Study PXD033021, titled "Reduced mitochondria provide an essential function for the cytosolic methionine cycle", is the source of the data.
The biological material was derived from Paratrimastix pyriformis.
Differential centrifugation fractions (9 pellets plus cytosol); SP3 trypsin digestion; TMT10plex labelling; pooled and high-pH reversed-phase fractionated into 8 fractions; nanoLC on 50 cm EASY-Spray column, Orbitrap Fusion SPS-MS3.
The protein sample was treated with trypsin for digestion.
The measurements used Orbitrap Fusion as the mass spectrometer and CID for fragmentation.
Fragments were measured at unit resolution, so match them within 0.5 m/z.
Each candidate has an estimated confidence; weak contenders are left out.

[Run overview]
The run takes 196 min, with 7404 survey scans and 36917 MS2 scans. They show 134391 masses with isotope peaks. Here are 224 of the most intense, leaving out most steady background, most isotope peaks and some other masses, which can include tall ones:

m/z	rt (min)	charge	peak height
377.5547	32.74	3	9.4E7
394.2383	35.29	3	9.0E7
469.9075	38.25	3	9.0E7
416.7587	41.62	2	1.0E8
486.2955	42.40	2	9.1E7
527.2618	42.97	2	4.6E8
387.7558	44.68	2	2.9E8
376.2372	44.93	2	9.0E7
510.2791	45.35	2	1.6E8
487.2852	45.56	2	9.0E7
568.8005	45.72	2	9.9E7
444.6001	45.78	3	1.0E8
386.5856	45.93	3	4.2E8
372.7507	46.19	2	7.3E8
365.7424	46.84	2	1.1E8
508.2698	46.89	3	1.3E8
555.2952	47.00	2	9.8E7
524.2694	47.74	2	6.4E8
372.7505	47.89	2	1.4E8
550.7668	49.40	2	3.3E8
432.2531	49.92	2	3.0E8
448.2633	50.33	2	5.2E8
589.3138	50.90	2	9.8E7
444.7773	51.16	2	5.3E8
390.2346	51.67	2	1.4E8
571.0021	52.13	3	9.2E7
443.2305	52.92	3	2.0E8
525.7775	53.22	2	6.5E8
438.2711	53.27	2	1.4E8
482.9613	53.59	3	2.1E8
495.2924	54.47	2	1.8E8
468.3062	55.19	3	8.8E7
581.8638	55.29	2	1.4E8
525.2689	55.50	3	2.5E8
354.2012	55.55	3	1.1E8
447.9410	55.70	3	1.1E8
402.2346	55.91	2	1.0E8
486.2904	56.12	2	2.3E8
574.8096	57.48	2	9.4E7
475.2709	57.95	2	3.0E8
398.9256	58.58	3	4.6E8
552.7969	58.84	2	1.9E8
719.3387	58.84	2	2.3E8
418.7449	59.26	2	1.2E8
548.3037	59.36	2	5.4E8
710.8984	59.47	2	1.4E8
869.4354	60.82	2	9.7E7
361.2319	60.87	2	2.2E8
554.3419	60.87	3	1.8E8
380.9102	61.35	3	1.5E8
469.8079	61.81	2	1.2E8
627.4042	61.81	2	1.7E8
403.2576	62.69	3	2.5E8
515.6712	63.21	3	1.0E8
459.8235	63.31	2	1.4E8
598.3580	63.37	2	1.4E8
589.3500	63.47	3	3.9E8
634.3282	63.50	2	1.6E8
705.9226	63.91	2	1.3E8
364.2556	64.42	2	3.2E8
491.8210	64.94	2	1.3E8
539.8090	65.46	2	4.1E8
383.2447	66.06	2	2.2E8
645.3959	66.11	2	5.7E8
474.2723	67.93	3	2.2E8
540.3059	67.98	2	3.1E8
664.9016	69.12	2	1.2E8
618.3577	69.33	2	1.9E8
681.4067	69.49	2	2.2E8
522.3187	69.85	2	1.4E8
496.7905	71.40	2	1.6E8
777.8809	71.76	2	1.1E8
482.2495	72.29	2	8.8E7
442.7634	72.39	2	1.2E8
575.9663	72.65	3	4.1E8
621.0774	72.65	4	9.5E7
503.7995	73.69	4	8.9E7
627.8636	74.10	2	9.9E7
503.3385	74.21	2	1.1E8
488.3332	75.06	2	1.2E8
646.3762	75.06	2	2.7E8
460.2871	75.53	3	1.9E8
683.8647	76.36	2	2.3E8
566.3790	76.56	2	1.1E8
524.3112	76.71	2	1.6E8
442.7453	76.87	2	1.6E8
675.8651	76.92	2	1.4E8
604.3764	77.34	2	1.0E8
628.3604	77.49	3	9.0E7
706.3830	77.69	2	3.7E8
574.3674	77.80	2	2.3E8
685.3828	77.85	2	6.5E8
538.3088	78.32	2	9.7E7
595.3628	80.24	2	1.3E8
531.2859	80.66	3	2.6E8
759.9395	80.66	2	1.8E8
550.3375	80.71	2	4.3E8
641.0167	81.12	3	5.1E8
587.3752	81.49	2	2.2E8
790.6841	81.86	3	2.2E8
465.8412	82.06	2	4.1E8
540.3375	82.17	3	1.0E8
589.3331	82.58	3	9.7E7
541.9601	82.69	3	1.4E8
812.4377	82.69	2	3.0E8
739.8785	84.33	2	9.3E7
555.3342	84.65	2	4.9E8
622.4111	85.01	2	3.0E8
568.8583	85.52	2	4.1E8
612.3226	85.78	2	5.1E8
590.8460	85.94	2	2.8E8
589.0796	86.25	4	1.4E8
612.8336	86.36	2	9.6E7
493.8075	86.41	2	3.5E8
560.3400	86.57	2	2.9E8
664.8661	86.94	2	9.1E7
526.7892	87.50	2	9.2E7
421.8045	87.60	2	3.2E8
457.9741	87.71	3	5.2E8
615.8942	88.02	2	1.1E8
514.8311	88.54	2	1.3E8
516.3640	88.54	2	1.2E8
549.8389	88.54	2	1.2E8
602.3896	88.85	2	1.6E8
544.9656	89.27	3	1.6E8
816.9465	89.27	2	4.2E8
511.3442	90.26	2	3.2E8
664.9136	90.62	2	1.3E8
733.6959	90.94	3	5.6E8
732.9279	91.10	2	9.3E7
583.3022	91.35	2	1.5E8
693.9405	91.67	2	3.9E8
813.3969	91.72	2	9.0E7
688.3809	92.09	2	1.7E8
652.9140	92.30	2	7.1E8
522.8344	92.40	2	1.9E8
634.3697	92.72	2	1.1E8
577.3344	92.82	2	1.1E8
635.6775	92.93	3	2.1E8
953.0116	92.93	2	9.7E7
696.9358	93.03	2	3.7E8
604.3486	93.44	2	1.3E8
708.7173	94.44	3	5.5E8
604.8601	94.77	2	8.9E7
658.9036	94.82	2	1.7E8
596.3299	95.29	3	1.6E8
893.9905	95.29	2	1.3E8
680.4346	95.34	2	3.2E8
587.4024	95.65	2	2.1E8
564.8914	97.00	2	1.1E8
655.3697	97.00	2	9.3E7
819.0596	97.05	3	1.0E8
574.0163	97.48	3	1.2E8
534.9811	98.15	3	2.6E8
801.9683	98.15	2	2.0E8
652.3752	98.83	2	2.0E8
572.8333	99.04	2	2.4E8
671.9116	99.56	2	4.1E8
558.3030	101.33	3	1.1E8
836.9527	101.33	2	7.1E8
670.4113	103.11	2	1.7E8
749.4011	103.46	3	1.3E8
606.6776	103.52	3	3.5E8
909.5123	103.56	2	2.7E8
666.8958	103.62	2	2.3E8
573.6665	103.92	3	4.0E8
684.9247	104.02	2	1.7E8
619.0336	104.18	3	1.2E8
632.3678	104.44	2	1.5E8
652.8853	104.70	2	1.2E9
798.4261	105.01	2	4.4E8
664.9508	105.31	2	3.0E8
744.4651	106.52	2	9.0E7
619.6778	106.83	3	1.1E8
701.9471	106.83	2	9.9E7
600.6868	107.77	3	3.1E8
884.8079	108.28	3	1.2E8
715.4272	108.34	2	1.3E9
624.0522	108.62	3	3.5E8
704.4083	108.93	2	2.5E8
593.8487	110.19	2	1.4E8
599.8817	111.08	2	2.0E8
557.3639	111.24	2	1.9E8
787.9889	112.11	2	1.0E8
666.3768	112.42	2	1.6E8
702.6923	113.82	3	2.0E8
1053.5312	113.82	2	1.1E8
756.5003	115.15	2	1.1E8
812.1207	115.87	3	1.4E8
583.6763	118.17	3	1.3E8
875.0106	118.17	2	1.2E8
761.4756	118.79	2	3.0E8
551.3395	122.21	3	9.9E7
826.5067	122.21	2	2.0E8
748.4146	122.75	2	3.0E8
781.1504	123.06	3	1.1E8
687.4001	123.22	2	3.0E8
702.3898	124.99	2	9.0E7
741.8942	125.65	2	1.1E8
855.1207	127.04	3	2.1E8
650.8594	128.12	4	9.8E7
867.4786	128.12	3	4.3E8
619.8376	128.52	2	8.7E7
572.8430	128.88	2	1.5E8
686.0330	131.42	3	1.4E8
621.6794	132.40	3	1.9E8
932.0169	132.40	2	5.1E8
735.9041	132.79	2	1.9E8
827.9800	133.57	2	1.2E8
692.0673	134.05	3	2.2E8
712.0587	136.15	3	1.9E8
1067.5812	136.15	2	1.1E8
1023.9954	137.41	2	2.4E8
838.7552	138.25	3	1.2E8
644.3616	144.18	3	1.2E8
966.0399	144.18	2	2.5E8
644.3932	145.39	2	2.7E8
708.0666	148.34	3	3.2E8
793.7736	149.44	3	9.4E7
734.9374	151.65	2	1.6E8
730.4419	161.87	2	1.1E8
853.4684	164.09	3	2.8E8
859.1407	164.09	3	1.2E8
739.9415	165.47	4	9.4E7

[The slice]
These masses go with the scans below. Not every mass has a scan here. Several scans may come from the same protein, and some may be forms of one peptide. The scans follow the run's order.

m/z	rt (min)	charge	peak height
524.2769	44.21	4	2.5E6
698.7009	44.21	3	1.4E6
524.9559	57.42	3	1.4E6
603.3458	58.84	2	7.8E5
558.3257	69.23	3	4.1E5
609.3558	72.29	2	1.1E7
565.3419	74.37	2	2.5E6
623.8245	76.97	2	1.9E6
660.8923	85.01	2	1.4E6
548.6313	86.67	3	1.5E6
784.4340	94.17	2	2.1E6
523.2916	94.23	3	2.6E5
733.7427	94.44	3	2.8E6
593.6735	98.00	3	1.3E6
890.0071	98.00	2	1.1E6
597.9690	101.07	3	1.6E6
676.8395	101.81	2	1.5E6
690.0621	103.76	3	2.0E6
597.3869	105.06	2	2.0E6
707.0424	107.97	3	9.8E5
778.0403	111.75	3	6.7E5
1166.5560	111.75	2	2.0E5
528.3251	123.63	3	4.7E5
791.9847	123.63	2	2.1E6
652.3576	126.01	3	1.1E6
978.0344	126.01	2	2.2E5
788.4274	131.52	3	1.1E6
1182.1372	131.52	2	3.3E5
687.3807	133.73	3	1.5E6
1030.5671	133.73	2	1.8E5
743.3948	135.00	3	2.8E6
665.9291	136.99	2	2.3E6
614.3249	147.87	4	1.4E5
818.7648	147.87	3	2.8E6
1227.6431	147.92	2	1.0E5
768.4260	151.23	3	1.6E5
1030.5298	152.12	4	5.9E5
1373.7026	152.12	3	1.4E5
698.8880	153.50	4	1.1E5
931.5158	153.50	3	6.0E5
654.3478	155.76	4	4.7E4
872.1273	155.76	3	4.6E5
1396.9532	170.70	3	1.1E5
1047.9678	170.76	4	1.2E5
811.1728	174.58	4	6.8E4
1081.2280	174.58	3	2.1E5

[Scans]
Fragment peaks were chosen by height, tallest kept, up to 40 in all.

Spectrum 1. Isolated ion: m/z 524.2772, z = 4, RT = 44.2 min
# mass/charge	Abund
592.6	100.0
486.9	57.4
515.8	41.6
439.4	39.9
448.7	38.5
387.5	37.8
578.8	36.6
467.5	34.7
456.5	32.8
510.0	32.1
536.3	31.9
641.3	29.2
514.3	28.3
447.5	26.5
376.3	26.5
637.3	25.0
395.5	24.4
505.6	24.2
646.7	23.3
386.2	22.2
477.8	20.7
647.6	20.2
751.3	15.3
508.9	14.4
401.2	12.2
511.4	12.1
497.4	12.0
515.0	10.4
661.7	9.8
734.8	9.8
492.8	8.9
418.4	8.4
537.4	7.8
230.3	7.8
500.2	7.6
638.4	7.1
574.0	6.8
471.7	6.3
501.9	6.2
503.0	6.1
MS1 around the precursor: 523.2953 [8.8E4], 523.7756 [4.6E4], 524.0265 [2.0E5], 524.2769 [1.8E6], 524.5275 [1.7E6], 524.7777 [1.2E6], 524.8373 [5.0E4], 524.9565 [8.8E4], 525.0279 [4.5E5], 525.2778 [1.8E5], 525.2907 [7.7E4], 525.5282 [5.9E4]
Interpretation: [TMT6plex]-K[TMT6plex]ADC[Carbamidomethyl]IHC[Carbamidomethyl]NTC[Carbamidomethyl]K[TMT6plex]
Reliability: near certain
Peaks accounted for:
592.6 b6^2+
486.9 b8^3+
448.7 b7^3+
387.5 b3^2+
467.5 b4^2+
456.5 y5^2+
536.3 y2
376.3 y1
637.3 y3
395.5 b6^3+
751.3 y4
661.7 y8^2+
537.4 y2 iso1
638.4 y3 iso1

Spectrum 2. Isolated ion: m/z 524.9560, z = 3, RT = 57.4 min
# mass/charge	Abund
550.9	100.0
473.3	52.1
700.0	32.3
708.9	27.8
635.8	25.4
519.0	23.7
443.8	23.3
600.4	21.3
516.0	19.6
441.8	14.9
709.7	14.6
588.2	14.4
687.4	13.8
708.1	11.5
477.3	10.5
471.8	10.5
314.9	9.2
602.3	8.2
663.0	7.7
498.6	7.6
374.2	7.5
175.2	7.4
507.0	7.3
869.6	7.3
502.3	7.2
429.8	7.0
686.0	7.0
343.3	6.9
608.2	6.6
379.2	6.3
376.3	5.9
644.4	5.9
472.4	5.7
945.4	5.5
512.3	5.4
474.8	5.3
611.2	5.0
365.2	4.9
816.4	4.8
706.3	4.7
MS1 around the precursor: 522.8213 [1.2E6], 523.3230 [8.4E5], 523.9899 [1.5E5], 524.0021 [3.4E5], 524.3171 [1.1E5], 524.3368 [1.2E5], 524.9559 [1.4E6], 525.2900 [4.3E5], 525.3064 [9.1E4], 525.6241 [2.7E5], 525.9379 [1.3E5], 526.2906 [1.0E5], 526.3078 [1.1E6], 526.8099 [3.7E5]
Interpretation: [TMT6plex]-LEREEVDVAQR
Reliability: near certain
Peaks accounted for:
550.9 b7^2+
473.3 y4
700.0 b10^2+
635.8 b9^2+
519.0 p-18^3+
443.8 b5^2+
600.4 a3 or b8^2+
588.2 y5
687.4 y6
314.9 b3^2+
374.2 y3
175.2 y1
343.3 b1
379.2 b4^2+
472.4 b2
945.4 y8
816.4 y7

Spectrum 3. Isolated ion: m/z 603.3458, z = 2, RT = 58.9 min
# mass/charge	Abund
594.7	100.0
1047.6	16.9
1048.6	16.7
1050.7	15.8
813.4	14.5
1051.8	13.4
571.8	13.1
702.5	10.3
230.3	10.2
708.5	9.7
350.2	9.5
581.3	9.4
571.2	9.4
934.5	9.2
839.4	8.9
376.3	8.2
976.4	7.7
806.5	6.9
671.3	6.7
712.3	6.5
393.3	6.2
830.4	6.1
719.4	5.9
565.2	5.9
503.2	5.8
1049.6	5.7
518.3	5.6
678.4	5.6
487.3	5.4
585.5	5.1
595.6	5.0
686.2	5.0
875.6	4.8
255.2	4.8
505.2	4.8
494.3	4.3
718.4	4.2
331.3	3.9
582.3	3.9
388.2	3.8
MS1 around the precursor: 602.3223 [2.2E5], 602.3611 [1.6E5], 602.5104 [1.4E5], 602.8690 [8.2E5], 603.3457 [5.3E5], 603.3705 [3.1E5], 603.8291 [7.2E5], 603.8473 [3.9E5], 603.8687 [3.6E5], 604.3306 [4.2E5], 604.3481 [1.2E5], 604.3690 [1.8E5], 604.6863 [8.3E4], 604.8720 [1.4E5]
Interpretation: [TMT6plex]-YTALQQPR
Reliability: near certain
Peaks accounted for:
594.7 p-18^2+
813.4 y7
934.5 b6
806.5 b5
712.3 y6
393.3 b1
565.2 b3
678.4 b4
255.2 y2-17
494.3 b2

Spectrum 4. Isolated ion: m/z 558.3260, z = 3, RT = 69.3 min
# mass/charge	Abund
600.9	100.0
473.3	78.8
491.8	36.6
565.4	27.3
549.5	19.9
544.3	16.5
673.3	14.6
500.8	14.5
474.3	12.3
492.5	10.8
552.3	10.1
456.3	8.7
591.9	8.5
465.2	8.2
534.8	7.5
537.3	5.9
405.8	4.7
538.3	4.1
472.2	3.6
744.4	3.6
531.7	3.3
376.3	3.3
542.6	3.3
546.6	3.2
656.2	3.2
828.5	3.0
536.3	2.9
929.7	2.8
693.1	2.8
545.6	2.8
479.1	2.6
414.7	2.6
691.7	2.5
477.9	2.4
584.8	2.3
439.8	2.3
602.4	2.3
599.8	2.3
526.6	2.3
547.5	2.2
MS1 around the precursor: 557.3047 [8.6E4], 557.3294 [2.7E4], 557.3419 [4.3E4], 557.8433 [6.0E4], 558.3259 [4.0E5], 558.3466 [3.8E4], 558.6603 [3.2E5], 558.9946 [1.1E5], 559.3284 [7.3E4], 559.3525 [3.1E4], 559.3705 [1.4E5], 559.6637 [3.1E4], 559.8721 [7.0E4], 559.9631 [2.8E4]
Interpretation: [TMT6plex]-AAAAAATATAEAPK[TMT6plex]
Reliability: near certain
Peaks accounted for:
600.9 b12^2+
473.3 y2
491.8 b10-18^2+
565.4 b11^2+
544.3 y3
673.3 y4
474.3 y2 iso1
552.3 p-18^3+
456.3 y2-17 or b9-18^2+
591.9 b12-18^2+
465.2 b9^2+
744.4 y5
376.3 y1
414.7 b8^2+

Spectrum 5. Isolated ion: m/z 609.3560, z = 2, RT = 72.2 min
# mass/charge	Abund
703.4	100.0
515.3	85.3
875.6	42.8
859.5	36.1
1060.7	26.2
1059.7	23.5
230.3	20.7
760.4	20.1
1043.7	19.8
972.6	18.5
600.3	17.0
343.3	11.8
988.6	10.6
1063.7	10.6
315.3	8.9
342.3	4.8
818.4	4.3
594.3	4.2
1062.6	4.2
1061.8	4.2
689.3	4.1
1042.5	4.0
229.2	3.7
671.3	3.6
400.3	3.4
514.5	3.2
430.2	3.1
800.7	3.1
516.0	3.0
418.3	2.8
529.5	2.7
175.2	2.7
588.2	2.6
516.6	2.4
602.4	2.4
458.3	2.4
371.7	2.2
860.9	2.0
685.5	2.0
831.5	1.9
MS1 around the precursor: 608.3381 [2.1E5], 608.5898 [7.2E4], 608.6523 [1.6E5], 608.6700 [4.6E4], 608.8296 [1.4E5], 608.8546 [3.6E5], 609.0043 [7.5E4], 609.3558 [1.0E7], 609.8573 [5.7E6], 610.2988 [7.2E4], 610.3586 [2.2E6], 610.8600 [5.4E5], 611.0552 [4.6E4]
Interpretation: [TMT6plex]-IGDSSAVIAR
Reliability: near certain
Peaks accounted for:
703.4 y7
515.3 b3
875.6 y9
859.5 b7
760.4 b6
1043.7 b9
972.6 b8
600.3 p-18^2+
343.3 b1
315.3 a1
342.3 y3-17
818.4 y8
689.3 b5
229.2 y2-17
671.3 b5-18
400.3 b2
529.5 y5
175.2 y1
602.4 b4
458.3 y4
685.5 y7-18
831.5 a7

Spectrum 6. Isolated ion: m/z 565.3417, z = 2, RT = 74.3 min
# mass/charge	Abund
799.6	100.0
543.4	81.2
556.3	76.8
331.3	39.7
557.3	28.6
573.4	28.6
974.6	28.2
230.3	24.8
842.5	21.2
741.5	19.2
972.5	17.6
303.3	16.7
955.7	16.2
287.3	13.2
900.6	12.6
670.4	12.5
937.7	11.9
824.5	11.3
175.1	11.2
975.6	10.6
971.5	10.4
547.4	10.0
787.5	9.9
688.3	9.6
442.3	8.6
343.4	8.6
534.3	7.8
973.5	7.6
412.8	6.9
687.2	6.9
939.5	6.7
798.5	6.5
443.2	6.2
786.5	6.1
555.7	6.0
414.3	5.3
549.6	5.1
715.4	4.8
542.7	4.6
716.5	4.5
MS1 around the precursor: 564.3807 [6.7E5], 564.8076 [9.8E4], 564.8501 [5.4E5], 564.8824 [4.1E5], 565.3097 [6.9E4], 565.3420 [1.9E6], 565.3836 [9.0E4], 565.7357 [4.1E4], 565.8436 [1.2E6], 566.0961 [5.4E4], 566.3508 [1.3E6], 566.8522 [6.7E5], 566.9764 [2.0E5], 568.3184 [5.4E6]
Interpretation: [TMT6plex]-TPELATIR
Reliability: near certain
Peaks accounted for:
799.6 y7
556.3 p-18^2+
331.3 b1
573.4 y5
842.5 b6
741.5 b5
303.3 a1
955.7 b7
287.3 y5^2+
670.4 b4
937.7 b7-18
824.5 b6-18
175.1 y1
442.3 y4-18

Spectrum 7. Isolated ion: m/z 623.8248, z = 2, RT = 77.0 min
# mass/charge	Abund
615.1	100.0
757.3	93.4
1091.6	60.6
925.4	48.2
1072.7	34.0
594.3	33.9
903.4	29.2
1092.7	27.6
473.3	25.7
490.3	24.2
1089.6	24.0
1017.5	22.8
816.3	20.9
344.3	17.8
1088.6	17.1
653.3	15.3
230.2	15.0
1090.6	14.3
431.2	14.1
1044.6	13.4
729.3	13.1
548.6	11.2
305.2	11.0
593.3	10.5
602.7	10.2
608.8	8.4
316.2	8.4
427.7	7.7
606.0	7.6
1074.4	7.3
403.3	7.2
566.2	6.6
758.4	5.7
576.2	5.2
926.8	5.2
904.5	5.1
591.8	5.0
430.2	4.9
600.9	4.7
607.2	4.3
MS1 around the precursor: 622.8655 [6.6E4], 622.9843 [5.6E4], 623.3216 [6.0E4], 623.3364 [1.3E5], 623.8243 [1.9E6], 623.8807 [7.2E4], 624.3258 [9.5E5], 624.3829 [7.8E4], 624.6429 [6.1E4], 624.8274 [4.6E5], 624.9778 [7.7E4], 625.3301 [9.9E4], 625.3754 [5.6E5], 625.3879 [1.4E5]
Interpretation: [TMT6plex]-NSYYPAFR
Reliability: near certain
Peaks accounted for:
615.1 p-18^2+
757.3 b4
925.4 b6
1072.7 b7
594.3 b3
903.4 y7
473.3 y4-17
490.3 y4
816.3 y6
344.3 b1
653.3 y5
431.2 b2
305.2 y2-17
316.2 a1
403.3 a2
566.2 a3
758.4 b4 iso1
576.2 b3-18
904.5 y7 iso1

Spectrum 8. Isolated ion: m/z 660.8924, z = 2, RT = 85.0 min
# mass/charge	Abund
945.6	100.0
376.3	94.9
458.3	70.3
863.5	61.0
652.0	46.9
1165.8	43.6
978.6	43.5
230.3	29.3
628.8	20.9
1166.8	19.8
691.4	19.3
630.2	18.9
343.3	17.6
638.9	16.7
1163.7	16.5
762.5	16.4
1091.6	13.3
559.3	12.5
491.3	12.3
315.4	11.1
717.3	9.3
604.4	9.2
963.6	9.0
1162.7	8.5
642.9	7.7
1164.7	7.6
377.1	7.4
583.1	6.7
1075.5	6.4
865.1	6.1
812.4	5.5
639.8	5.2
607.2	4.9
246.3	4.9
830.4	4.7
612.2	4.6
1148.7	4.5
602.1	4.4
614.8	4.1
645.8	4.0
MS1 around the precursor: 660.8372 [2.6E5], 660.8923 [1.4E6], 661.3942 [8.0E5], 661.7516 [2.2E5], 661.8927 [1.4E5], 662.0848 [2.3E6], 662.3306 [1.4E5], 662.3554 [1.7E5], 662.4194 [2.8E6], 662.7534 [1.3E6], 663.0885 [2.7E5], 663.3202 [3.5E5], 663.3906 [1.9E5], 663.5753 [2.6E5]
Interpretation: [TMT6plex]-IDTASLDK[TMT6plex]
Reliability: near certain
Peaks accounted for:
945.6 b7
376.3 y1
458.3 b2
863.5 y6
652.0 p-18^2+
978.6 y7
691.4 y4
630.2 b4
343.3 b1
762.5 y5
559.3 b3
491.3 y2
315.4 a1
717.3 b5
604.4 y3
812.4 b6-18
830.4 b6
612.2 b4-18

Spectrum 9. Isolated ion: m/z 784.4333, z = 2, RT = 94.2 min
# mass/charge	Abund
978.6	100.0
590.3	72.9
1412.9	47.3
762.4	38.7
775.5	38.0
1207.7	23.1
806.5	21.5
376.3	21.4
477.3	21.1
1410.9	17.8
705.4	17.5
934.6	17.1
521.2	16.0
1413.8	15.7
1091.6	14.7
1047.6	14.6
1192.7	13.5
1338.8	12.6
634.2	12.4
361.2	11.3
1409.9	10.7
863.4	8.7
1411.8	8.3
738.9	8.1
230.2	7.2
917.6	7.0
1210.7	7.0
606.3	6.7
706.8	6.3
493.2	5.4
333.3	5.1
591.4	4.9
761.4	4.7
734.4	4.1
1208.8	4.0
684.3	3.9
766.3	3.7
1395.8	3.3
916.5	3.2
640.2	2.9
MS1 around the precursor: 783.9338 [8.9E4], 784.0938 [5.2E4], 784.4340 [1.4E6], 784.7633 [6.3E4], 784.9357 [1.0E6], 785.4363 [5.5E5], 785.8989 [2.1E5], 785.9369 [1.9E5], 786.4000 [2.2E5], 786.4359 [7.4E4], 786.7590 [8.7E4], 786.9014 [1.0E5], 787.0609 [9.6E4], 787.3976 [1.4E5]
Interpretation: [TMT6plex]-MC[Carbamidomethyl]LQTDITK[TMT6plex]
Reliability: near certain
Peaks accounted for:
978.6 b6
590.3 y3
762.4 b4
775.5 p-18^2+
1207.7 y8
806.5 y5
376.3 y1
477.3 y2
705.4 y4
934.6 y6
521.2 b2
1091.6 b7
1047.6 y7
1192.7 b8
634.2 b3
361.2 b1
863.4 b5
917.6 y6-17
606.3 a3
493.2 a2
333.3 a1
591.4 y3 iso1
734.4 a4
1208.8 y8 iso1
916.5 y6-18

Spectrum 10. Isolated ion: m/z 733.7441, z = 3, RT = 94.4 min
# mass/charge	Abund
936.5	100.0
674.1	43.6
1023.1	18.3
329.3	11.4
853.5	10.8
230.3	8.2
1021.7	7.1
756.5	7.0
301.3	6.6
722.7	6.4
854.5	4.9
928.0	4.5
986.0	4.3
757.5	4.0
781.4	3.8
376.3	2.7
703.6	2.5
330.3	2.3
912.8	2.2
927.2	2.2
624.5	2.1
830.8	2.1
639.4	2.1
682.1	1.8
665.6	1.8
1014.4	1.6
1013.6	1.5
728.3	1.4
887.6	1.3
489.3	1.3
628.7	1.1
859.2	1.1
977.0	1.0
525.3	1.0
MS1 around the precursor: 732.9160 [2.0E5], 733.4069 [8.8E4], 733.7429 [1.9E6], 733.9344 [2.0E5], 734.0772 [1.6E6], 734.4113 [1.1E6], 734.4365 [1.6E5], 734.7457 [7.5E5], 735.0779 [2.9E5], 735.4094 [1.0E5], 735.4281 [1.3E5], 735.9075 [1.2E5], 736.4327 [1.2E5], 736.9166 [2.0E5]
Interpretation: [TMT6plex]-VPNVVDC[Carbamidomethyl]C[Carbamidomethyl]NRPGLLK[TMT6plex]
Reliability: near certain
Peaks accounted for:
674.1 y9^2+
329.3 b1
853.5 b6
756.5 y5
301.3 a1
854.5 b6 iso1
757.5 y5 iso1
376.3 y1
927.2 y14-18^2+
624.5 y14^3+
830.8 y12^2+
639.4 b4
1013.6 b7

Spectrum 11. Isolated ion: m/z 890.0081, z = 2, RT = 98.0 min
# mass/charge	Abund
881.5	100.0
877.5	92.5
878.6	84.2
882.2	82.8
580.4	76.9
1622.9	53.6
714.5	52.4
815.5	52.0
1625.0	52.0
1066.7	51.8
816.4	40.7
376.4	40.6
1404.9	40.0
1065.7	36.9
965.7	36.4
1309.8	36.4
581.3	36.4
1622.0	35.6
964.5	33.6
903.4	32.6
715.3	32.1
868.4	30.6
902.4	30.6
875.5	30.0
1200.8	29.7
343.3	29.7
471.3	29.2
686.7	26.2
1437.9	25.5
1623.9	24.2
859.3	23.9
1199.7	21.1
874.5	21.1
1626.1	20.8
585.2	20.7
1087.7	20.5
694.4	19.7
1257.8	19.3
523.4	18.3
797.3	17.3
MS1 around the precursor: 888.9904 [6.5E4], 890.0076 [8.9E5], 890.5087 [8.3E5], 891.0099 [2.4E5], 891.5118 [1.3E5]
Interpretation: [TMT6plex]-LQNETSPSIGFK[TMT6plex]
Reliability: near certain
Peaks accounted for:
881.5 p-18^2+
877.5 y6
580.4 y3
714.5 b4
815.5 b5
376.4 y1
1065.7 y8
581.3 y3 iso1
964.5 y7
902.4 b6
343.3 b1
471.3 b2
1199.7 b9
874.5 a6
523.4 y2
797.3 b5-18

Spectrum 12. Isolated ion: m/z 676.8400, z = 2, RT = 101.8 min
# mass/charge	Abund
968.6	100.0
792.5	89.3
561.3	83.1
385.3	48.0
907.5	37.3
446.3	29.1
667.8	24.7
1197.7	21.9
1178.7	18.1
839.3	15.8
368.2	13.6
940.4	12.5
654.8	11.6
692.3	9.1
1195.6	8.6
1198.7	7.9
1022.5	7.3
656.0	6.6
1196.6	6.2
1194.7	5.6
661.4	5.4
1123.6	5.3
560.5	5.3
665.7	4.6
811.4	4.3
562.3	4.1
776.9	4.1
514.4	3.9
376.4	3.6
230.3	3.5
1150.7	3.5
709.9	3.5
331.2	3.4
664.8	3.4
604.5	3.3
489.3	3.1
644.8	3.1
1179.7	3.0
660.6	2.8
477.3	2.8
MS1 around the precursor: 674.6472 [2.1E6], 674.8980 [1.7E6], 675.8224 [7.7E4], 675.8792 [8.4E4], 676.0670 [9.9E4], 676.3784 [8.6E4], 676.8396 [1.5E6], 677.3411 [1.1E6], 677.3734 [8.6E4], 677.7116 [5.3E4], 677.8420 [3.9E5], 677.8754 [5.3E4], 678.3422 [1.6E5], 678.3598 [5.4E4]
Interpretation: [TMT6plex]-TDDMFEPLR
Reliability: near certain
Peaks accounted for:
968.6 b6
792.5 y6
561.3 b3
385.3 y3
907.5 y7
446.3 b2
667.8 p-18^2+
1178.7 b8
839.3 b5
368.2 y3-17
940.4 a6
692.3 b4
1022.5 y8
661.4 y5
811.4 a5
562.3 b3 iso1
514.4 y4
331.2 b1
1179.7 b8 iso1

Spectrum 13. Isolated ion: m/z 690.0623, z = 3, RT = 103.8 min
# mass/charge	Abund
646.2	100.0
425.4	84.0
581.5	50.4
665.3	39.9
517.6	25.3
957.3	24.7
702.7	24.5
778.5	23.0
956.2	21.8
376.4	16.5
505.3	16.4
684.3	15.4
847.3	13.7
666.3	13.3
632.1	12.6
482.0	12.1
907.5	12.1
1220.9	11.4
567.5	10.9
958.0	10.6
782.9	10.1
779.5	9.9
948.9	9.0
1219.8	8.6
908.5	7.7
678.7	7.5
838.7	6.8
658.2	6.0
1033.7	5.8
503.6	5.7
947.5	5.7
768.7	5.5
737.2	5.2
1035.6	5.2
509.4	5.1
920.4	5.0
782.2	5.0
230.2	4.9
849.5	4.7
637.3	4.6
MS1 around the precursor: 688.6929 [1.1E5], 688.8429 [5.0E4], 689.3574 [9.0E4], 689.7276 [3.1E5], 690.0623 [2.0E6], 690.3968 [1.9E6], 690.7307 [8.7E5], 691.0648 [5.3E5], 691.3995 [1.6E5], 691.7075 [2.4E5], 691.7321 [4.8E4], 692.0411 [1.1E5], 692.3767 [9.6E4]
Interpretation: [TMT6plex]-K[TMT6plex]FDLAQELC[Carbamidomethyl]EK[TMT6plex]
Reliability: near certain
Peaks accounted for:
646.2 b7^2+
425.4 b3^2+
581.5 b6^2+
665.3 y3
517.6 b5^2+
702.7 b8^2+
778.5 y4
376.4 y1
505.3 y2
684.3 p-18^3+
847.3 b10^2+
666.3 y3 iso1
482.0 b4^2+
907.5 y5
779.5 y4 iso1
1219.8 y8
908.5 y5 iso1
1033.7 b5
1035.6 y6
849.5 b3

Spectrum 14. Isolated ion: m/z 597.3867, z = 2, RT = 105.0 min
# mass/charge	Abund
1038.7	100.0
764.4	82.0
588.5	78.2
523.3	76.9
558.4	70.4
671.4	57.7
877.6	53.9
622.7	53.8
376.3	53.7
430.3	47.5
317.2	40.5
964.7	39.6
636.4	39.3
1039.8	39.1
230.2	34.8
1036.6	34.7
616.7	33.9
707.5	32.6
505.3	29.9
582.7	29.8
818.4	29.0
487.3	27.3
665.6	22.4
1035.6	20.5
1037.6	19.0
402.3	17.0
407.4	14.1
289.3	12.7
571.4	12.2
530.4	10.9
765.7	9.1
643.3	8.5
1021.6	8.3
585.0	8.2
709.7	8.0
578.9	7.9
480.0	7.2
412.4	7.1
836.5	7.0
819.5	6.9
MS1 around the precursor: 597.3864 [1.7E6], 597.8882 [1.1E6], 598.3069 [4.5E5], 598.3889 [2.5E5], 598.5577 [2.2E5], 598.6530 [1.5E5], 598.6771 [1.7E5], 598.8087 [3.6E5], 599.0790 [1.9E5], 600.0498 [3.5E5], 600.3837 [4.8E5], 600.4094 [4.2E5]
Interpretation: [TMT6plex]-SLGAIFK[TMT6plex]
Reliability: very likely
Peaks accounted for:
764.4 y5
588.5 p-18^2+
523.3 y2
558.4 b4
671.4 b5
877.6 y6
376.3 y1
430.3 b2
317.2 b1
636.4 y3
707.5 y4
505.3 y2-18
818.4 b6
487.3 b3
402.3 a2
289.3 a1
530.4 a4
412.4 b2-18
819.5 b6 iso1

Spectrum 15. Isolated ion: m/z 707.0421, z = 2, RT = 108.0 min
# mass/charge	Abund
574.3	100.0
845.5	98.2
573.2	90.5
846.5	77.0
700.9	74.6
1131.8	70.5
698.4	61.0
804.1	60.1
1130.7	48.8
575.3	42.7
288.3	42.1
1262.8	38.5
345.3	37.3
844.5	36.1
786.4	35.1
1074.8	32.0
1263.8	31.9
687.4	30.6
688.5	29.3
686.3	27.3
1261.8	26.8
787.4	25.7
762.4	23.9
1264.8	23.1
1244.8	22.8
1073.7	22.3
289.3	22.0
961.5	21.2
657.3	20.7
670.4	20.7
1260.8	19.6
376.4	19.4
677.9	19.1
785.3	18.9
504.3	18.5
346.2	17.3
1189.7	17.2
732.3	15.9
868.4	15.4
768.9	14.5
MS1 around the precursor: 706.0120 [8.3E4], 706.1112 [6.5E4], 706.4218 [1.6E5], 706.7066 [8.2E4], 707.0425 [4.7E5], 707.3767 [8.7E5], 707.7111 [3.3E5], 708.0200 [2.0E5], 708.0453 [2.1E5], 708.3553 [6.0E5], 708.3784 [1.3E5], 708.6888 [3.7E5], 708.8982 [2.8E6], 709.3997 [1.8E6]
Interpretation: unknown

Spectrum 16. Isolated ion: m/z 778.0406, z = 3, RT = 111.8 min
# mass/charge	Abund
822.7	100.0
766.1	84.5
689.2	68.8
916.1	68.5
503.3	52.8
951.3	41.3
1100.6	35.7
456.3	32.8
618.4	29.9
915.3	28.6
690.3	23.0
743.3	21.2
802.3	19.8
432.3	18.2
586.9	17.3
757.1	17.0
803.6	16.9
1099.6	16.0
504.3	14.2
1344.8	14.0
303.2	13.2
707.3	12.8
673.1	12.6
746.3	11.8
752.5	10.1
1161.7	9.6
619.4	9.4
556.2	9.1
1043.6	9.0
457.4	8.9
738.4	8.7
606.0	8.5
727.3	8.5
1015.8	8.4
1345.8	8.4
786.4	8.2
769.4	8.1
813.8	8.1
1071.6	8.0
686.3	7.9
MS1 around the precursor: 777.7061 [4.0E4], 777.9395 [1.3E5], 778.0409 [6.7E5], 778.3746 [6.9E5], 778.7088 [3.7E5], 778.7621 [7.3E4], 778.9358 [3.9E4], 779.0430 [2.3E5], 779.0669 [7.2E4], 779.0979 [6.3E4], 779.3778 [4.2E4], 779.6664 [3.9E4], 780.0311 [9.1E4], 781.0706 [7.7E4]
Interpretation: [TMT6plex]-AESTPAEQEGDWLWAEQR
Reliability: near certain
Peaks accounted for:
822.7 b13^2+
766.1 b12^2+
689.2 y5
503.3 y4
951.3 b15^2+
618.4 b4
915.3 b7 or b14^2+
690.3 y5 iso1
802.3 y6
432.3 y3
586.9 b9^2+
757.1 b12-18^2+
504.3 y4 iso1
1344.8 b11
303.2 y2
673.1 b11^2+
619.4 b4 iso1
1043.6 b8
1015.8 b16^2+
1345.8 b11 iso1
786.4 b6

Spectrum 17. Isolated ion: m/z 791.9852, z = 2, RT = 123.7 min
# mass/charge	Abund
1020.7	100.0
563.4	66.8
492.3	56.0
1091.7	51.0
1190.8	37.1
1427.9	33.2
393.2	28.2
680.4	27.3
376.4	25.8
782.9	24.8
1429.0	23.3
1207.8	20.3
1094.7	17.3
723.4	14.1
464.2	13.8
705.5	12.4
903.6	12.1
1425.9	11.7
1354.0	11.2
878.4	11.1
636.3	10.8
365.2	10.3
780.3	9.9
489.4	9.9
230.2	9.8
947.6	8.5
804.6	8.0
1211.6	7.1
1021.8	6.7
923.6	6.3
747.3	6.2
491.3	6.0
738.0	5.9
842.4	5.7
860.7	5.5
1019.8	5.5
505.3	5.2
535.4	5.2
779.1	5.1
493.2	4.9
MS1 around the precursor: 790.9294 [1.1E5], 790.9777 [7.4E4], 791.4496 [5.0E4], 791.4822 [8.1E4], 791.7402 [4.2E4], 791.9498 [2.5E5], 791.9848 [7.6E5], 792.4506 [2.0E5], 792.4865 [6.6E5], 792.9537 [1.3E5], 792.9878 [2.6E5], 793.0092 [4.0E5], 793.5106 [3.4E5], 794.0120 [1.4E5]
Interpretation: [TMT6plex]-YVAPSLSFIK[TMT6plex]
Reliability: near certain
Peaks accounted for:
1020.7 y7
563.4 b3
492.3 b2
1091.7 y8
1190.8 y9
393.2 b1
376.4 y1
782.9 p-18^2+
1207.8 b9
1094.7 b8
723.4 y4
705.5 y4-18
636.3 y3
365.2 a1
489.4 y2
947.6 b7
1021.8 y7 iso1
923.6 y6
747.3 b5
842.4 b6-18
860.7 b6
535.4 a3
493.2 b2 iso1

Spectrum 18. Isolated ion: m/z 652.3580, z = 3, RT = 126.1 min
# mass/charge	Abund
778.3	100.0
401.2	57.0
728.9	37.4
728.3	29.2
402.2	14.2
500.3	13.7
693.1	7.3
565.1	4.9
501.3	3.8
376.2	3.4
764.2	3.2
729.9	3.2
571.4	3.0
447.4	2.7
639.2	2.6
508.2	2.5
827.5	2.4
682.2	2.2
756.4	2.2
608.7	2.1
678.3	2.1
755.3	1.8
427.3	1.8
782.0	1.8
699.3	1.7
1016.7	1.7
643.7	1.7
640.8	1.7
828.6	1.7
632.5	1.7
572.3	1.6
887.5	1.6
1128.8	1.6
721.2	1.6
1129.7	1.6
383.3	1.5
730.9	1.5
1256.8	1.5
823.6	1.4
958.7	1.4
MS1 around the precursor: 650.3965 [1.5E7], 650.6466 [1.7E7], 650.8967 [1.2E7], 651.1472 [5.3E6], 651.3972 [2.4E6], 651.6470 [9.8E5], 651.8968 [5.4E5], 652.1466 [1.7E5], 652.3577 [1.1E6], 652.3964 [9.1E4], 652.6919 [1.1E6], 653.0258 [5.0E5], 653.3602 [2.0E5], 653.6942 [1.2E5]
Interpretation: [TMT6plex]-EIANVMAGLQQAVPER
Reliability: near certain
Peaks accounted for:
778.3 b13^2+
401.2 y3
728.3 b12^2+
402.2 y3 iso1
500.3 y4
693.1 b11^2+
565.1 b9^2+
501.3 y4 iso1
571.4 y5
639.2 b4-18
508.2 b8^2+
827.5 y7
756.4 b5

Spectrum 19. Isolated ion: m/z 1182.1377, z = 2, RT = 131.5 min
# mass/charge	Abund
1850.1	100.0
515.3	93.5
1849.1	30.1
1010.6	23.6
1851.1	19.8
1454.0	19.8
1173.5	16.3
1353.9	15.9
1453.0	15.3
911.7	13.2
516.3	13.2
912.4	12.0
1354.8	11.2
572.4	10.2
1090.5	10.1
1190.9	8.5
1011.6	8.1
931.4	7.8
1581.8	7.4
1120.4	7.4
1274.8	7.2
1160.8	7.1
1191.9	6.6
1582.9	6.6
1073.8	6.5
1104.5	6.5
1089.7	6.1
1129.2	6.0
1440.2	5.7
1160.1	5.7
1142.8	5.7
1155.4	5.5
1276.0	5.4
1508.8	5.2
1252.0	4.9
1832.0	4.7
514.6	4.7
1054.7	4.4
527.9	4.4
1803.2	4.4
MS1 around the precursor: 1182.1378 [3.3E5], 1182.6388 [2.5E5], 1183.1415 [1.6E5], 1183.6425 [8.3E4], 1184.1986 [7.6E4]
Interpretation: [TMT6plex]-IGDGPIEVYTGTGTLVGTVER
Reliability: near certain
Peaks accounted for:
515.3 b3
1849.1 y18
1010.6 b8
1353.9 y13
1453.0 y14
911.7 b7
516.3 b3 iso1
1354.8 y13 iso1
572.4 b4
1190.9 y12
1011.6 b8 iso1
931.4 y9
1581.8 y15
1274.8 b10
1191.9 y12 iso1
1582.9 y15 iso1
1089.7 y11
1276.0 b10 iso1
1803.2 b16

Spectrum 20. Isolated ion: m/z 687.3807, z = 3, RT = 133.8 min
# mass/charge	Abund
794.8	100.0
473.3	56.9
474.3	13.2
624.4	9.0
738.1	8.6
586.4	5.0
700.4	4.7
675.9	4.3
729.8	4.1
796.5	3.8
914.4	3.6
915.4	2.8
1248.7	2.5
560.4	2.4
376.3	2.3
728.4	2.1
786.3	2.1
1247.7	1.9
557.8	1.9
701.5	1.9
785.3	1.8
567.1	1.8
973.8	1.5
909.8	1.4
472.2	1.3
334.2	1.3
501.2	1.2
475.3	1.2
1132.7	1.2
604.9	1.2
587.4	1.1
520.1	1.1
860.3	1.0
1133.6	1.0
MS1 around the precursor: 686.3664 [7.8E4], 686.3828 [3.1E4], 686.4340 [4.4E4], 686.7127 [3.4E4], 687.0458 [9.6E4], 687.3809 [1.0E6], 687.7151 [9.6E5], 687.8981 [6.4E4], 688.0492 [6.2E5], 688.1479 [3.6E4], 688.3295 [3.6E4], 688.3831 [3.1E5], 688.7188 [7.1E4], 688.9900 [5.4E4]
Interpretation: [TMT6plex]-QLQEWSMDLNLPK[TMT6plex]
Reliability: near certain
Peaks accounted for:
794.8 b11^2+
473.3 y2
474.3 y2 iso1
624.4 b8^2+
738.1 b10^2+
586.4 y3
700.4 y4
796.5 y5-17
914.4 b5
376.3 y1
728.4 b4
701.5 y4 iso1
587.4 y3 iso1

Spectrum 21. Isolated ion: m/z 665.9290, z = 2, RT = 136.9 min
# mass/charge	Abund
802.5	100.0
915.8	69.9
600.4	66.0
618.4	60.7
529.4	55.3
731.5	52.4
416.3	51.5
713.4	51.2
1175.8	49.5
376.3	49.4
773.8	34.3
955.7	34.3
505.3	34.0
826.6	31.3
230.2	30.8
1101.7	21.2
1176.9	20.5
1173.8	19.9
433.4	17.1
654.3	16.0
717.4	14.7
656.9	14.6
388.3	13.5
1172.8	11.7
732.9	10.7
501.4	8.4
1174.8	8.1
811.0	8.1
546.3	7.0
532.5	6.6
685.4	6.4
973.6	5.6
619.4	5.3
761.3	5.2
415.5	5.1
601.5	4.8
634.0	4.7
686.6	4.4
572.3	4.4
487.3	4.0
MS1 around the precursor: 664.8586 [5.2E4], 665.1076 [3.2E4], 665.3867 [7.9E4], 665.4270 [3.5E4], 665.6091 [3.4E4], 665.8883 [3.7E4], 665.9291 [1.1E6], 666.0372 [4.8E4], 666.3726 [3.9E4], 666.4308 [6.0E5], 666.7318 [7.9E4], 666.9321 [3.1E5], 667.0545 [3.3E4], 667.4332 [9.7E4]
Interpretation: [TMT6plex]-WLAILEK[TMT6plex]
Reliability: toss-up
Runners-up: [TMT6plex]-WIALLEK[TMT6plex], toss-up; [TMT6plex]-WIAILEK[TMT6plex], long shot
These differ only by I and L, which have the same mass.
Peaks accounted for (first sequence):
802.5 y5
915.8 y6
600.4 b3
618.4 y3
529.4 b2
731.5 y4
416.3 b1
713.4 b4
376.3 y1
955.7 b6
505.3 y2
826.6 b5
656.9 p-18^2+
388.3 a1
501.4 a2
685.4 a4
619.4 y3 iso1
572.3 a3
487.3 y2-18

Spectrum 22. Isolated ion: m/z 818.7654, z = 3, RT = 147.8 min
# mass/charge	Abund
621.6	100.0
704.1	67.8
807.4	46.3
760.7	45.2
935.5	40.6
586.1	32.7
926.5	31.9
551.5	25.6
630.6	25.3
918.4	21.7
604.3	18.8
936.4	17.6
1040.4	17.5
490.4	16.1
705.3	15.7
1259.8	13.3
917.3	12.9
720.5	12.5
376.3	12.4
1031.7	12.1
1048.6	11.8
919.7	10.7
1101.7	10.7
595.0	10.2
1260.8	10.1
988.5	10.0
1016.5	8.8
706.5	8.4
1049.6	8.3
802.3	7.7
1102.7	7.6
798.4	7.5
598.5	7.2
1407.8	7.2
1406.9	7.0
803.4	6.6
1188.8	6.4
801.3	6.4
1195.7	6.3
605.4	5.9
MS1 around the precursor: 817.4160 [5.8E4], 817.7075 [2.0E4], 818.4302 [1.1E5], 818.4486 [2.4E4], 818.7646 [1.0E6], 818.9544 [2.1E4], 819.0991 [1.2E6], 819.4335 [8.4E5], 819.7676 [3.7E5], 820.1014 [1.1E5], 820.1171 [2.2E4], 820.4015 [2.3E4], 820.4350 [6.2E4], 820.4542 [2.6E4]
Interpretation: [TMT6plex]-VTQSLDDLSAFIDDTNNK[TMT6plex]
Reliability: near certain
Peaks accounted for:
621.6 b10-18^2+
704.1 b11^2+
760.7 b12^2+
935.5 y6
586.1 b9-18^2+
926.5 b15^2+
551.5 b8^2+
630.6 b10^2+
918.4 y6-17
604.3 y3
936.4 y6 iso1
1040.4 b17^2+
490.4 y2
1259.8 b10
917.3 b15-18^2+ or y6-18
376.3 y1
1048.6 y7
1101.7 b8
595.0 b9^2+
1260.8 b10 iso1
988.5 b7
1049.6 y7 iso1
802.3 y5-18
1102.7 b8 iso1
598.5 y8^2+
1407.8 b11 iso1
1406.9 b11
1188.8 b9
1195.7 y8
605.4 y3 iso1

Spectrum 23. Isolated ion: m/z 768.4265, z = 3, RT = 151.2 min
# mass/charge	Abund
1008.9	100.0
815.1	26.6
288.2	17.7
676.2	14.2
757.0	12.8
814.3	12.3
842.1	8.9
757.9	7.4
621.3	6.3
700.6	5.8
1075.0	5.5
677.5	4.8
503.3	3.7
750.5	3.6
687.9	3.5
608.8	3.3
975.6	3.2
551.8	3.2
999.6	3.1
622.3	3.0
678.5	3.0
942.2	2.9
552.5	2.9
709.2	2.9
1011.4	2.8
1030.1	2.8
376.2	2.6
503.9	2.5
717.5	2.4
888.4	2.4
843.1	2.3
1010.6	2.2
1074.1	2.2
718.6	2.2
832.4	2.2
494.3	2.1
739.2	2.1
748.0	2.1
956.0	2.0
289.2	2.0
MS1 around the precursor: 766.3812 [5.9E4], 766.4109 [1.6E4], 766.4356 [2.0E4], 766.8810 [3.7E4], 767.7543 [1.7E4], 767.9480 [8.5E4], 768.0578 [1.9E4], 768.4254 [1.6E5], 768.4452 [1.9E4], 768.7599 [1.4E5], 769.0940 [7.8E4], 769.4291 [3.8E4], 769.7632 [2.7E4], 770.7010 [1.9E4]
Interpretation: [TMT6plex]-YVEPIRDLIALDSWDLR
Reliability: near certain
Peaks accounted for:
1008.9 b15^2+
288.2 y2
676.2 y5
757.0 b11^2+
814.3 b12^2+
842.1 y14^2+
621.3 b3
975.6 y8
551.8 b7^2+
622.3 b3 iso1
494.3 b6^2+
956.0 y16^2+

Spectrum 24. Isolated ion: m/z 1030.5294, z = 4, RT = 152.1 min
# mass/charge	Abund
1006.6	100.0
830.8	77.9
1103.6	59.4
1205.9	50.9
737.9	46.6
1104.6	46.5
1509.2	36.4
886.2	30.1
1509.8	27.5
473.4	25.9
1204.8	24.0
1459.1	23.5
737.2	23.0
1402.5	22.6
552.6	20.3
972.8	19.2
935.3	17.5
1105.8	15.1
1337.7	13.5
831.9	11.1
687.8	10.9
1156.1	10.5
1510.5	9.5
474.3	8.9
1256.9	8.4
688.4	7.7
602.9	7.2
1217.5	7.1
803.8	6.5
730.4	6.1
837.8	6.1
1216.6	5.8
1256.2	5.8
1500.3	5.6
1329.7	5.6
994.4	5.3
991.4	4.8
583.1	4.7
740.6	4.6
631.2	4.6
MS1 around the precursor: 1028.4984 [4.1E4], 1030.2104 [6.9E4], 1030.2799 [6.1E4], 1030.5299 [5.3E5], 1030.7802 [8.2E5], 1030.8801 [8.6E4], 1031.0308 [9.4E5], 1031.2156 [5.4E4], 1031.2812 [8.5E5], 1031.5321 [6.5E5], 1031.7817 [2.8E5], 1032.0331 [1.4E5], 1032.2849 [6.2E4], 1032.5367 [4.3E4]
Interpretation: [TMT6plex]-DK[TMT6plex]DPYSPIVWPETC[Carbamidomethyl]YVTYELTPFEEQPK[TMT6plex]
Reliability: very likely
Peaks accounted for:
1006.6 y6
830.8 b10^2+
1103.6 y7
737.9 b9^2+
1104.6 y7 iso1
1509.2 b21^2+
473.4 y2
1204.8 y8
552.6 y7^2+
687.8 b8^2+
1156.1 b15^2+
474.3 y2 iso1
602.9 y8^2+
730.4 y4
994.4 b13^2+
583.1 b6^2+

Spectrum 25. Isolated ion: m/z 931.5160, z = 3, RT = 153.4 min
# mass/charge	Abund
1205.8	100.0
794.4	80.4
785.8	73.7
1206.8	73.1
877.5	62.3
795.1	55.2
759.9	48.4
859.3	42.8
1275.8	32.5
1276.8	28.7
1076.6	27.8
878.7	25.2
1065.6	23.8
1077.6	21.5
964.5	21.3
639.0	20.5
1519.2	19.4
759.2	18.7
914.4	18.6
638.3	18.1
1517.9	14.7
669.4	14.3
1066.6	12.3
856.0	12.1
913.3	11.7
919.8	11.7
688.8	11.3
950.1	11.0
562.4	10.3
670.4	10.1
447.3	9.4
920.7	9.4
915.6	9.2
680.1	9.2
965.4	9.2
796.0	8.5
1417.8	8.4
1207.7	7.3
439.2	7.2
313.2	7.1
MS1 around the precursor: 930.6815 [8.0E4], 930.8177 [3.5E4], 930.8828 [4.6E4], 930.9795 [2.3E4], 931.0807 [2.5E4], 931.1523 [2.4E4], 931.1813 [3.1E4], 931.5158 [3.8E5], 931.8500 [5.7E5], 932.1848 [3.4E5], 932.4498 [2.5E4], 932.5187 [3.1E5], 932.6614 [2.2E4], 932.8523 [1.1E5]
Interpretation: [TMT6plex]-VILNPFYEPNTPITSPAFDAK[TMT6plex]
Reliability: near certain
Peaks accounted for:
1205.8 b8
794.4 y13^2+
1206.8 b8 iso1
877.5 y6
759.9 b11^2+
859.3 y14^2+
1275.8 y10
1276.8 y10 iso1
1076.6 b7
878.7 y6 iso1
1065.6 y8
1077.6 b7 iso1
964.5 y7
638.3 y10^2+
1517.9 b11
669.4 b4
1066.6 y8 iso1
856.0 b13-18^2+ or b13-17^2+
688.8 y11^2+
562.4 y3
447.3 y2
680.1 y11-18^2+
965.4 y7 iso1
439.2 y6^2+

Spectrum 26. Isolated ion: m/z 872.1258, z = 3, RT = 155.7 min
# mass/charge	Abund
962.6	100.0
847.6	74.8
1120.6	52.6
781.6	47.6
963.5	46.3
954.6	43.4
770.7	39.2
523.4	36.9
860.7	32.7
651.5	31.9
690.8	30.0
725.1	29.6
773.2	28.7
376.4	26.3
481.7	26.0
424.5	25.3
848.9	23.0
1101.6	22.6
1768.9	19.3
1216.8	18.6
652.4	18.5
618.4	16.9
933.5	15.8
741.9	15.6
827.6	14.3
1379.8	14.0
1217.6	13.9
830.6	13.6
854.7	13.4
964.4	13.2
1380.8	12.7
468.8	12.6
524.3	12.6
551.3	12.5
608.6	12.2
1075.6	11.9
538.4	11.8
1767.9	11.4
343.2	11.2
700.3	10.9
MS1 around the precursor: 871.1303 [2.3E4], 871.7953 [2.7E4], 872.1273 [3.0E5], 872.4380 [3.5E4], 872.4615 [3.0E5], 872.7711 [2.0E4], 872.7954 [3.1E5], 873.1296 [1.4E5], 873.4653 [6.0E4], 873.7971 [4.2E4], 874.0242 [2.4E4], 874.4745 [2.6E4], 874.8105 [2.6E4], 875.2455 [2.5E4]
Interpretation: [TMT6plex]-LPDQGTIFDYC[Carbamidomethyl]IDPVQFK[TMT6plex]
Reliability: near certain
Peaks accounted for:
962.6 y6
847.6 y5
963.5 y6 iso1
954.6 b7
770.7 b11^2+
523.4 y2
651.5 y3
690.8 b10^2+
376.4 y1
424.5 y5^2+
1101.6 b8
1216.8 b9
618.4 y8^2+
1379.8 b10
1217.6 b9 iso1
830.6 y5-17
1380.8 b10 iso1
524.3 y2 iso1
1075.6 y7
538.4 y7^2+
1767.9 b13
343.2 b1
700.3 y9^2+

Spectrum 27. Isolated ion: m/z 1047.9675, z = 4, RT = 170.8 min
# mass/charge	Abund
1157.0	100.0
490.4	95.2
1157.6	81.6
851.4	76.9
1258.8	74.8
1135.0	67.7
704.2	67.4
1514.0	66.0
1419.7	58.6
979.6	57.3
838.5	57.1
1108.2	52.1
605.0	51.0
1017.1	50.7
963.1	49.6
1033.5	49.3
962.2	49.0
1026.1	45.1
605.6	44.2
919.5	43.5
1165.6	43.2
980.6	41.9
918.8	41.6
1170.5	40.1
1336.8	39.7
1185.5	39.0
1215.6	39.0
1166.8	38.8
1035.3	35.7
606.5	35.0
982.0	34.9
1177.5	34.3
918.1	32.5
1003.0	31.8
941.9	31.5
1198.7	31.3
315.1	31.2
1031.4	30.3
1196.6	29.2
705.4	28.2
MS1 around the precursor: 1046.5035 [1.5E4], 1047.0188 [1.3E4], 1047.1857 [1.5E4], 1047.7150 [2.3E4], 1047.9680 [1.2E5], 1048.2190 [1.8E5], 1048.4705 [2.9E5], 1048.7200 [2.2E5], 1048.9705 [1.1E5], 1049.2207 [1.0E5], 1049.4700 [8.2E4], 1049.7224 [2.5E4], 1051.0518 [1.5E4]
Interpretation: [Acetyl]-M[Oxidation]DFPHIDTSLC[Carbamidomethyl]TGC[Carbamidomethyl]QTC[Carbamidomethyl]GTNC[Carbamidomethyl]PIEGLWQFVDNK[TMT6plex]
Reliability: very likely
Peaks accounted for:
490.4 y2
851.4 y5
704.2 y4
979.6 y6
962.2 b16^2+
605.6 y3
1165.6 y7
980.6 y6 iso1
1215.6 b10
1166.8 y7 iso1
918.1 y13^2+

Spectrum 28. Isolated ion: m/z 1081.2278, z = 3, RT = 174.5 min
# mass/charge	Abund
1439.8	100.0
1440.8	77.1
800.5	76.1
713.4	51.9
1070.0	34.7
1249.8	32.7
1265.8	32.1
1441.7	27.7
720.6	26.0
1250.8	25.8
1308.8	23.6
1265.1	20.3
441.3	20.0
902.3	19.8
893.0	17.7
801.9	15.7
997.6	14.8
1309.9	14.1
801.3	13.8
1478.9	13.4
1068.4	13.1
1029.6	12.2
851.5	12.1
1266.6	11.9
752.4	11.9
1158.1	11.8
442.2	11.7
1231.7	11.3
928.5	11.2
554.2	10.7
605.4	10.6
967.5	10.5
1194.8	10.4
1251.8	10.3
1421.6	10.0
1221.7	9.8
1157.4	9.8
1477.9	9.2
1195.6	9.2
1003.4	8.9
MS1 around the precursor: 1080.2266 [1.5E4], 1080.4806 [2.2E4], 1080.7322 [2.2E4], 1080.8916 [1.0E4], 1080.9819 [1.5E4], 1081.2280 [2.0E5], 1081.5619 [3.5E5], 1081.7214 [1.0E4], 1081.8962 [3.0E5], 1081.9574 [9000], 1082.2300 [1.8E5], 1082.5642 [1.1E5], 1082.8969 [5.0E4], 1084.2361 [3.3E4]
Interpretation: [TMT6plex]-LVYFVDDLNMPEVDIYGTQSPNTLLR
Reliability: near certain
Peaks accounted for:
1439.8 b10
1440.8 b10 iso1
800.5 y7
713.4 y6
1249.8 y11
720.6 b10^2+
1250.8 y11 iso1
1308.8 b9
1265.1 b20^2+
902.3 y16^2+
893.0 y16-18^2+
1309.9 b9 iso1
801.3 y7 iso1
1029.6 y9
851.5 b5
752.4 b4
1231.7 y11-18
928.5 y8
605.4 b3
967.5 y17^2+
1194.8 b8
1421.6 b23^2+
1221.7 b19^2+
1477.9 y13 or b24^2+
1195.6 b8 iso1

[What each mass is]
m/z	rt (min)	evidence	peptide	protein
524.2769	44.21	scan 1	[TMT6plex]-K[TMT6plex]ADC[Carbamidomethyl]IHC[Carbamidomethyl]NTC[Carbamidomethyl]K[TMT6plex]	4Fe4S ferredoxin (A0ABQ8UHQ7)
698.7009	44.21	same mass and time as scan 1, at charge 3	[TMT6plex]-K[TMT6plex]ADC[Carbamidomethyl]IHC[Carbamidomethyl]NTC[Carbamidomethyl]K[TMT6plex]	4Fe4S ferredoxin (A0ABQ8UHQ7)
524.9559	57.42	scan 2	[TMT6plex]-LEREEVDVAQR	Dynein heavy chain 17 (A0ABQ8UEL3)
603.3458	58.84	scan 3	[TMT6plex]-YTALQQPR	Dynein heavy chain 6 (A0ABQ8UIG7)
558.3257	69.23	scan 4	[TMT6plex]-AAAAAATATAEAPK[TMT6plex]	Dynein heavy chain 17 (A0ABQ8UEL3)
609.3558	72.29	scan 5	[TMT6plex]-IGDSSAVIAR	Uncharacterized protein (A0ABQ8UN28)
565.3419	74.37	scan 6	[TMT6plex]-TPELATIR	Dynein heavy chain 17 (A0ABQ8UEL3)
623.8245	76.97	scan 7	[TMT6plex]-NSYYPAFR	Dynein heavy chain 17 (A0ABQ8UEL3)
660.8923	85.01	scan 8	[TMT6plex]-IDTASLDK[TMT6plex]	Dynein heavy chain 17 (A0ABQ8UEL3)
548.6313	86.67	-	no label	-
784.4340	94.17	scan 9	[TMT6plex]-MC[Carbamidomethyl]LQTDITK[TMT6plex]	Dynein heavy chain 17 (A0ABQ8UEL3)
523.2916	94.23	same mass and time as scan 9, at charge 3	[TMT6plex]-MC[Carbamidomethyl]LQTDITK[TMT6plex]	Dynein heavy chain 17 (A0ABQ8UEL3)
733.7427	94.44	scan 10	[TMT6plex]-VPNVVDC[Carbamidomethyl]C[Carbamidomethyl]NRPGLLK[TMT6plex]	Dynein heavy chain 17 (A0ABQ8UEL3)
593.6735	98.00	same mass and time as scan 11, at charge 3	[TMT6plex]-LQNETSPSIGFK[TMT6plex]	Tetratricopeptide repeat protein 21B (A0ABQ8UCD6)
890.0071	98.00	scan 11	[TMT6plex]-LQNETSPSIGFK[TMT6plex]	Tetratricopeptide repeat protein 21B (A0ABQ8UCD6)
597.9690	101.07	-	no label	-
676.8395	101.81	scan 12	[TMT6plex]-TDDMFEPLR	Dynein heavy chain 17 (A0ABQ8UEL3)
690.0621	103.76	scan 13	[TMT6plex]-K[TMT6plex]FDLAQELC[Carbamidomethyl]EK[TMT6plex]	Tetratricopeptide repeat protein 21B (A0ABQ8UCD6)
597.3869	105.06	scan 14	[TMT6plex]-SLGAIFK[TMT6plex]	Dynein heavy chain 17 (A0ABQ8UEL3)
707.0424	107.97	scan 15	no label	-
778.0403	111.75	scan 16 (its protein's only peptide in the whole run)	[TMT6plex]-AESTPAEQEGDWLWAEQR	Calponin-homology (CH) domain-containing protein (A0ABQ8UIQ5) (rests on one peptide)
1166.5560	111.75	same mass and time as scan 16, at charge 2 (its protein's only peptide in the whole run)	[TMT6plex]-AESTPAEQEGDWLWAEQR	Calponin-homology (CH) domain-containing protein (A0ABQ8UIQ5) (rests on one peptide)
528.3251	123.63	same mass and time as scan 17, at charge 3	[TMT6plex]-YVAPSLSFIK[TMT6plex]	Dynein heavy chain 17 (A0ABQ8UEL3)
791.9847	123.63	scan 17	[TMT6plex]-YVAPSLSFIK[TMT6plex]	Dynein heavy chain 17 (A0ABQ8UEL3)
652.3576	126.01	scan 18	[TMT6plex]-EIANVMAGLQQAVPER	Dynein heavy chain 17 (A0ABQ8UEL3)
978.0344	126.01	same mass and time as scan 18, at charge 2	[TMT6plex]-EIANVMAGLQQAVPER	Dynein heavy chain 17 (A0ABQ8UEL3)
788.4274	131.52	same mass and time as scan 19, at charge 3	[TMT6plex]-IGDGPIEVYTGTGTLVGTVER	Uncharacterized protein (A0ABQ8UN28)
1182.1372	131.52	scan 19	[TMT6plex]-IGDGPIEVYTGTGTLVGTVER	Uncharacterized protein (A0ABQ8UN28)
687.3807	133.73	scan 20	[TMT6plex]-QLQEWSMDLNLPK[TMT6plex]	Dynein heavy chain 17 (A0ABQ8UEL3)
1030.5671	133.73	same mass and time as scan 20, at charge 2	[TMT6plex]-QLQEWSMDLNLPK[TMT6plex]	Dynein heavy chain 17 (A0ABQ8UEL3)
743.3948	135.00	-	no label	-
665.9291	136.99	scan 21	[TMT6plex]-WLAILEK[TMT6plex] (I or L uncertain)	Dynein heavy chain 17 (A0ABQ8UEL3)
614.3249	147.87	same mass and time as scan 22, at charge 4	[TMT6plex]-VTQSLDDLSAFIDDTNNK[TMT6plex]	Dynein heavy chain 17 (A0ABQ8UEL3)
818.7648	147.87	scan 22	[TMT6plex]-VTQSLDDLSAFIDDTNNK[TMT6plex]	Dynein heavy chain 17 (A0ABQ8UEL3)
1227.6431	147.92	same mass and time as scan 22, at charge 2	[TMT6plex]-VTQSLDDLSAFIDDTNNK[TMT6plex]	Dynein heavy chain 17 (A0ABQ8UEL3)
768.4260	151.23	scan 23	[TMT6plex]-YVEPIRDLIALDSWDLR	Dynein heavy chain 6 (A0ABQ8UIG7)
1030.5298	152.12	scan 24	[TMT6plex]-DK[TMT6plex]DPYSPIVWPETC[Carbamidomethyl]YVTYELTPFEEQPK[TMT6plex]	Uncharacterized protein (A0ABQ8UN28)
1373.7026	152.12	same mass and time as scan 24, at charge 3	[TMT6plex]-DK[TMT6plex]DPYSPIVWPETC[Carbamidomethyl]YVTYELTPFEEQPK[TMT6plex]	Uncharacterized protein (A0ABQ8UN28)
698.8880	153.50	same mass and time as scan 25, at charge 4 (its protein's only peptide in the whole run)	[TMT6plex]-VILNPFYEPNTPITSPAFDAK[TMT6plex]	Trafficking protein particle complex subunit (A0ABQ8UPV2) (rests on one peptide)
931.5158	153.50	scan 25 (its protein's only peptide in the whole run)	[TMT6plex]-VILNPFYEPNTPITSPAFDAK[TMT6plex]	Trafficking protein particle complex subunit (A0ABQ8UPV2) (rests on one peptide)
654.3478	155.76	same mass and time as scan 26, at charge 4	[TMT6plex]-LPDQGTIFDYC[Carbamidomethyl]IDPVQFK[TMT6plex]	Dynein heavy chain 17 (A0ABQ8UEL3)
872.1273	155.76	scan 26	[TMT6plex]-LPDQGTIFDYC[Carbamidomethyl]IDPVQFK[TMT6plex]	Dynein heavy chain 17 (A0ABQ8UEL3)
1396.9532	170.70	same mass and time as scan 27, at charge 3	[Acetyl]-M[Oxidation]DFPHIDTSLC[Carbamidomethyl]TGC[Carbamidomethyl]QTC[Carbamidomethyl]GTNC[Carbamidomethyl]PIEGLWQFVDNK[TMT6plex]	4Fe4S ferredoxin (A0ABQ8UHQ7)
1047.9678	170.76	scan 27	[Acetyl]-M[Oxidation]DFPHIDTSLC[Carbamidomethyl]TGC[Carbamidomethyl]QTC[Carbamidomethyl]GTNC[Carbamidomethyl]PIEGLWQFVDNK[TMT6plex]	4Fe4S ferredoxin (A0ABQ8UHQ7)
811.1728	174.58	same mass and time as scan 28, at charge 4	[TMT6plex]-LVYFVDDLNMPEVDIYGTQSPNTLLR	Dynein heavy chain 17 (A0ABQ8UEL3)
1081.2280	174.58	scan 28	[TMT6plex]-LVYFVDDLNMPEVDIYGTQSPNTLLR	Dynein heavy chain 17 (A0ABQ8UEL3)

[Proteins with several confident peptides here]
- Scans 1 and 27: 2 peptides of 4Fe4S ferredoxin (PAPYR_13544, A0ABQ8UHQ7). These scans cover residues 1-33 and 41-51 of its 63 residues.
- Scans 2, 4, 6, 7, 8, 9, 10, 12, 14, 17, 18, 20, 21, 22, 26 and 28: 16 peptides of Dynein heavy chain 17 (PAPYR_7802, A0ABQ8UEL3). These scans cover residues 290-297, 667-674, 1004-1011, 1100-1113, 1186-1203, 1230-1238, 1719-1733, 2033-2039, 2533-2542, 2621-2638, 2746-2771, 2866-2881, 3317-3327, 4240-4246, 4680-4692 and 4724-4732 of its 4837 residues.
- Scans 3 and 23: 2 peptides of Dynein heavy chain 6 (PAPYR_5075, A0ABQ8UIG7). These scans cover residues 1149-1165 and 4303-4310 of its 4464 residues.
- Scans 5, 19 and 24: 3 peptides of Uncharacterized protein (PAPYR_3225, A0ABQ8UN28). These scans cover residues 114-141, 218-238 and 278-287 of its 328 residues.
- Scans 11 and 13: 2 peptides of Tetratricopeptide repeat protein 21B (PAPYR_7766, A0ABQ8UCD6). These scans cover residues 138-148 and 186-197 of its 248 residues.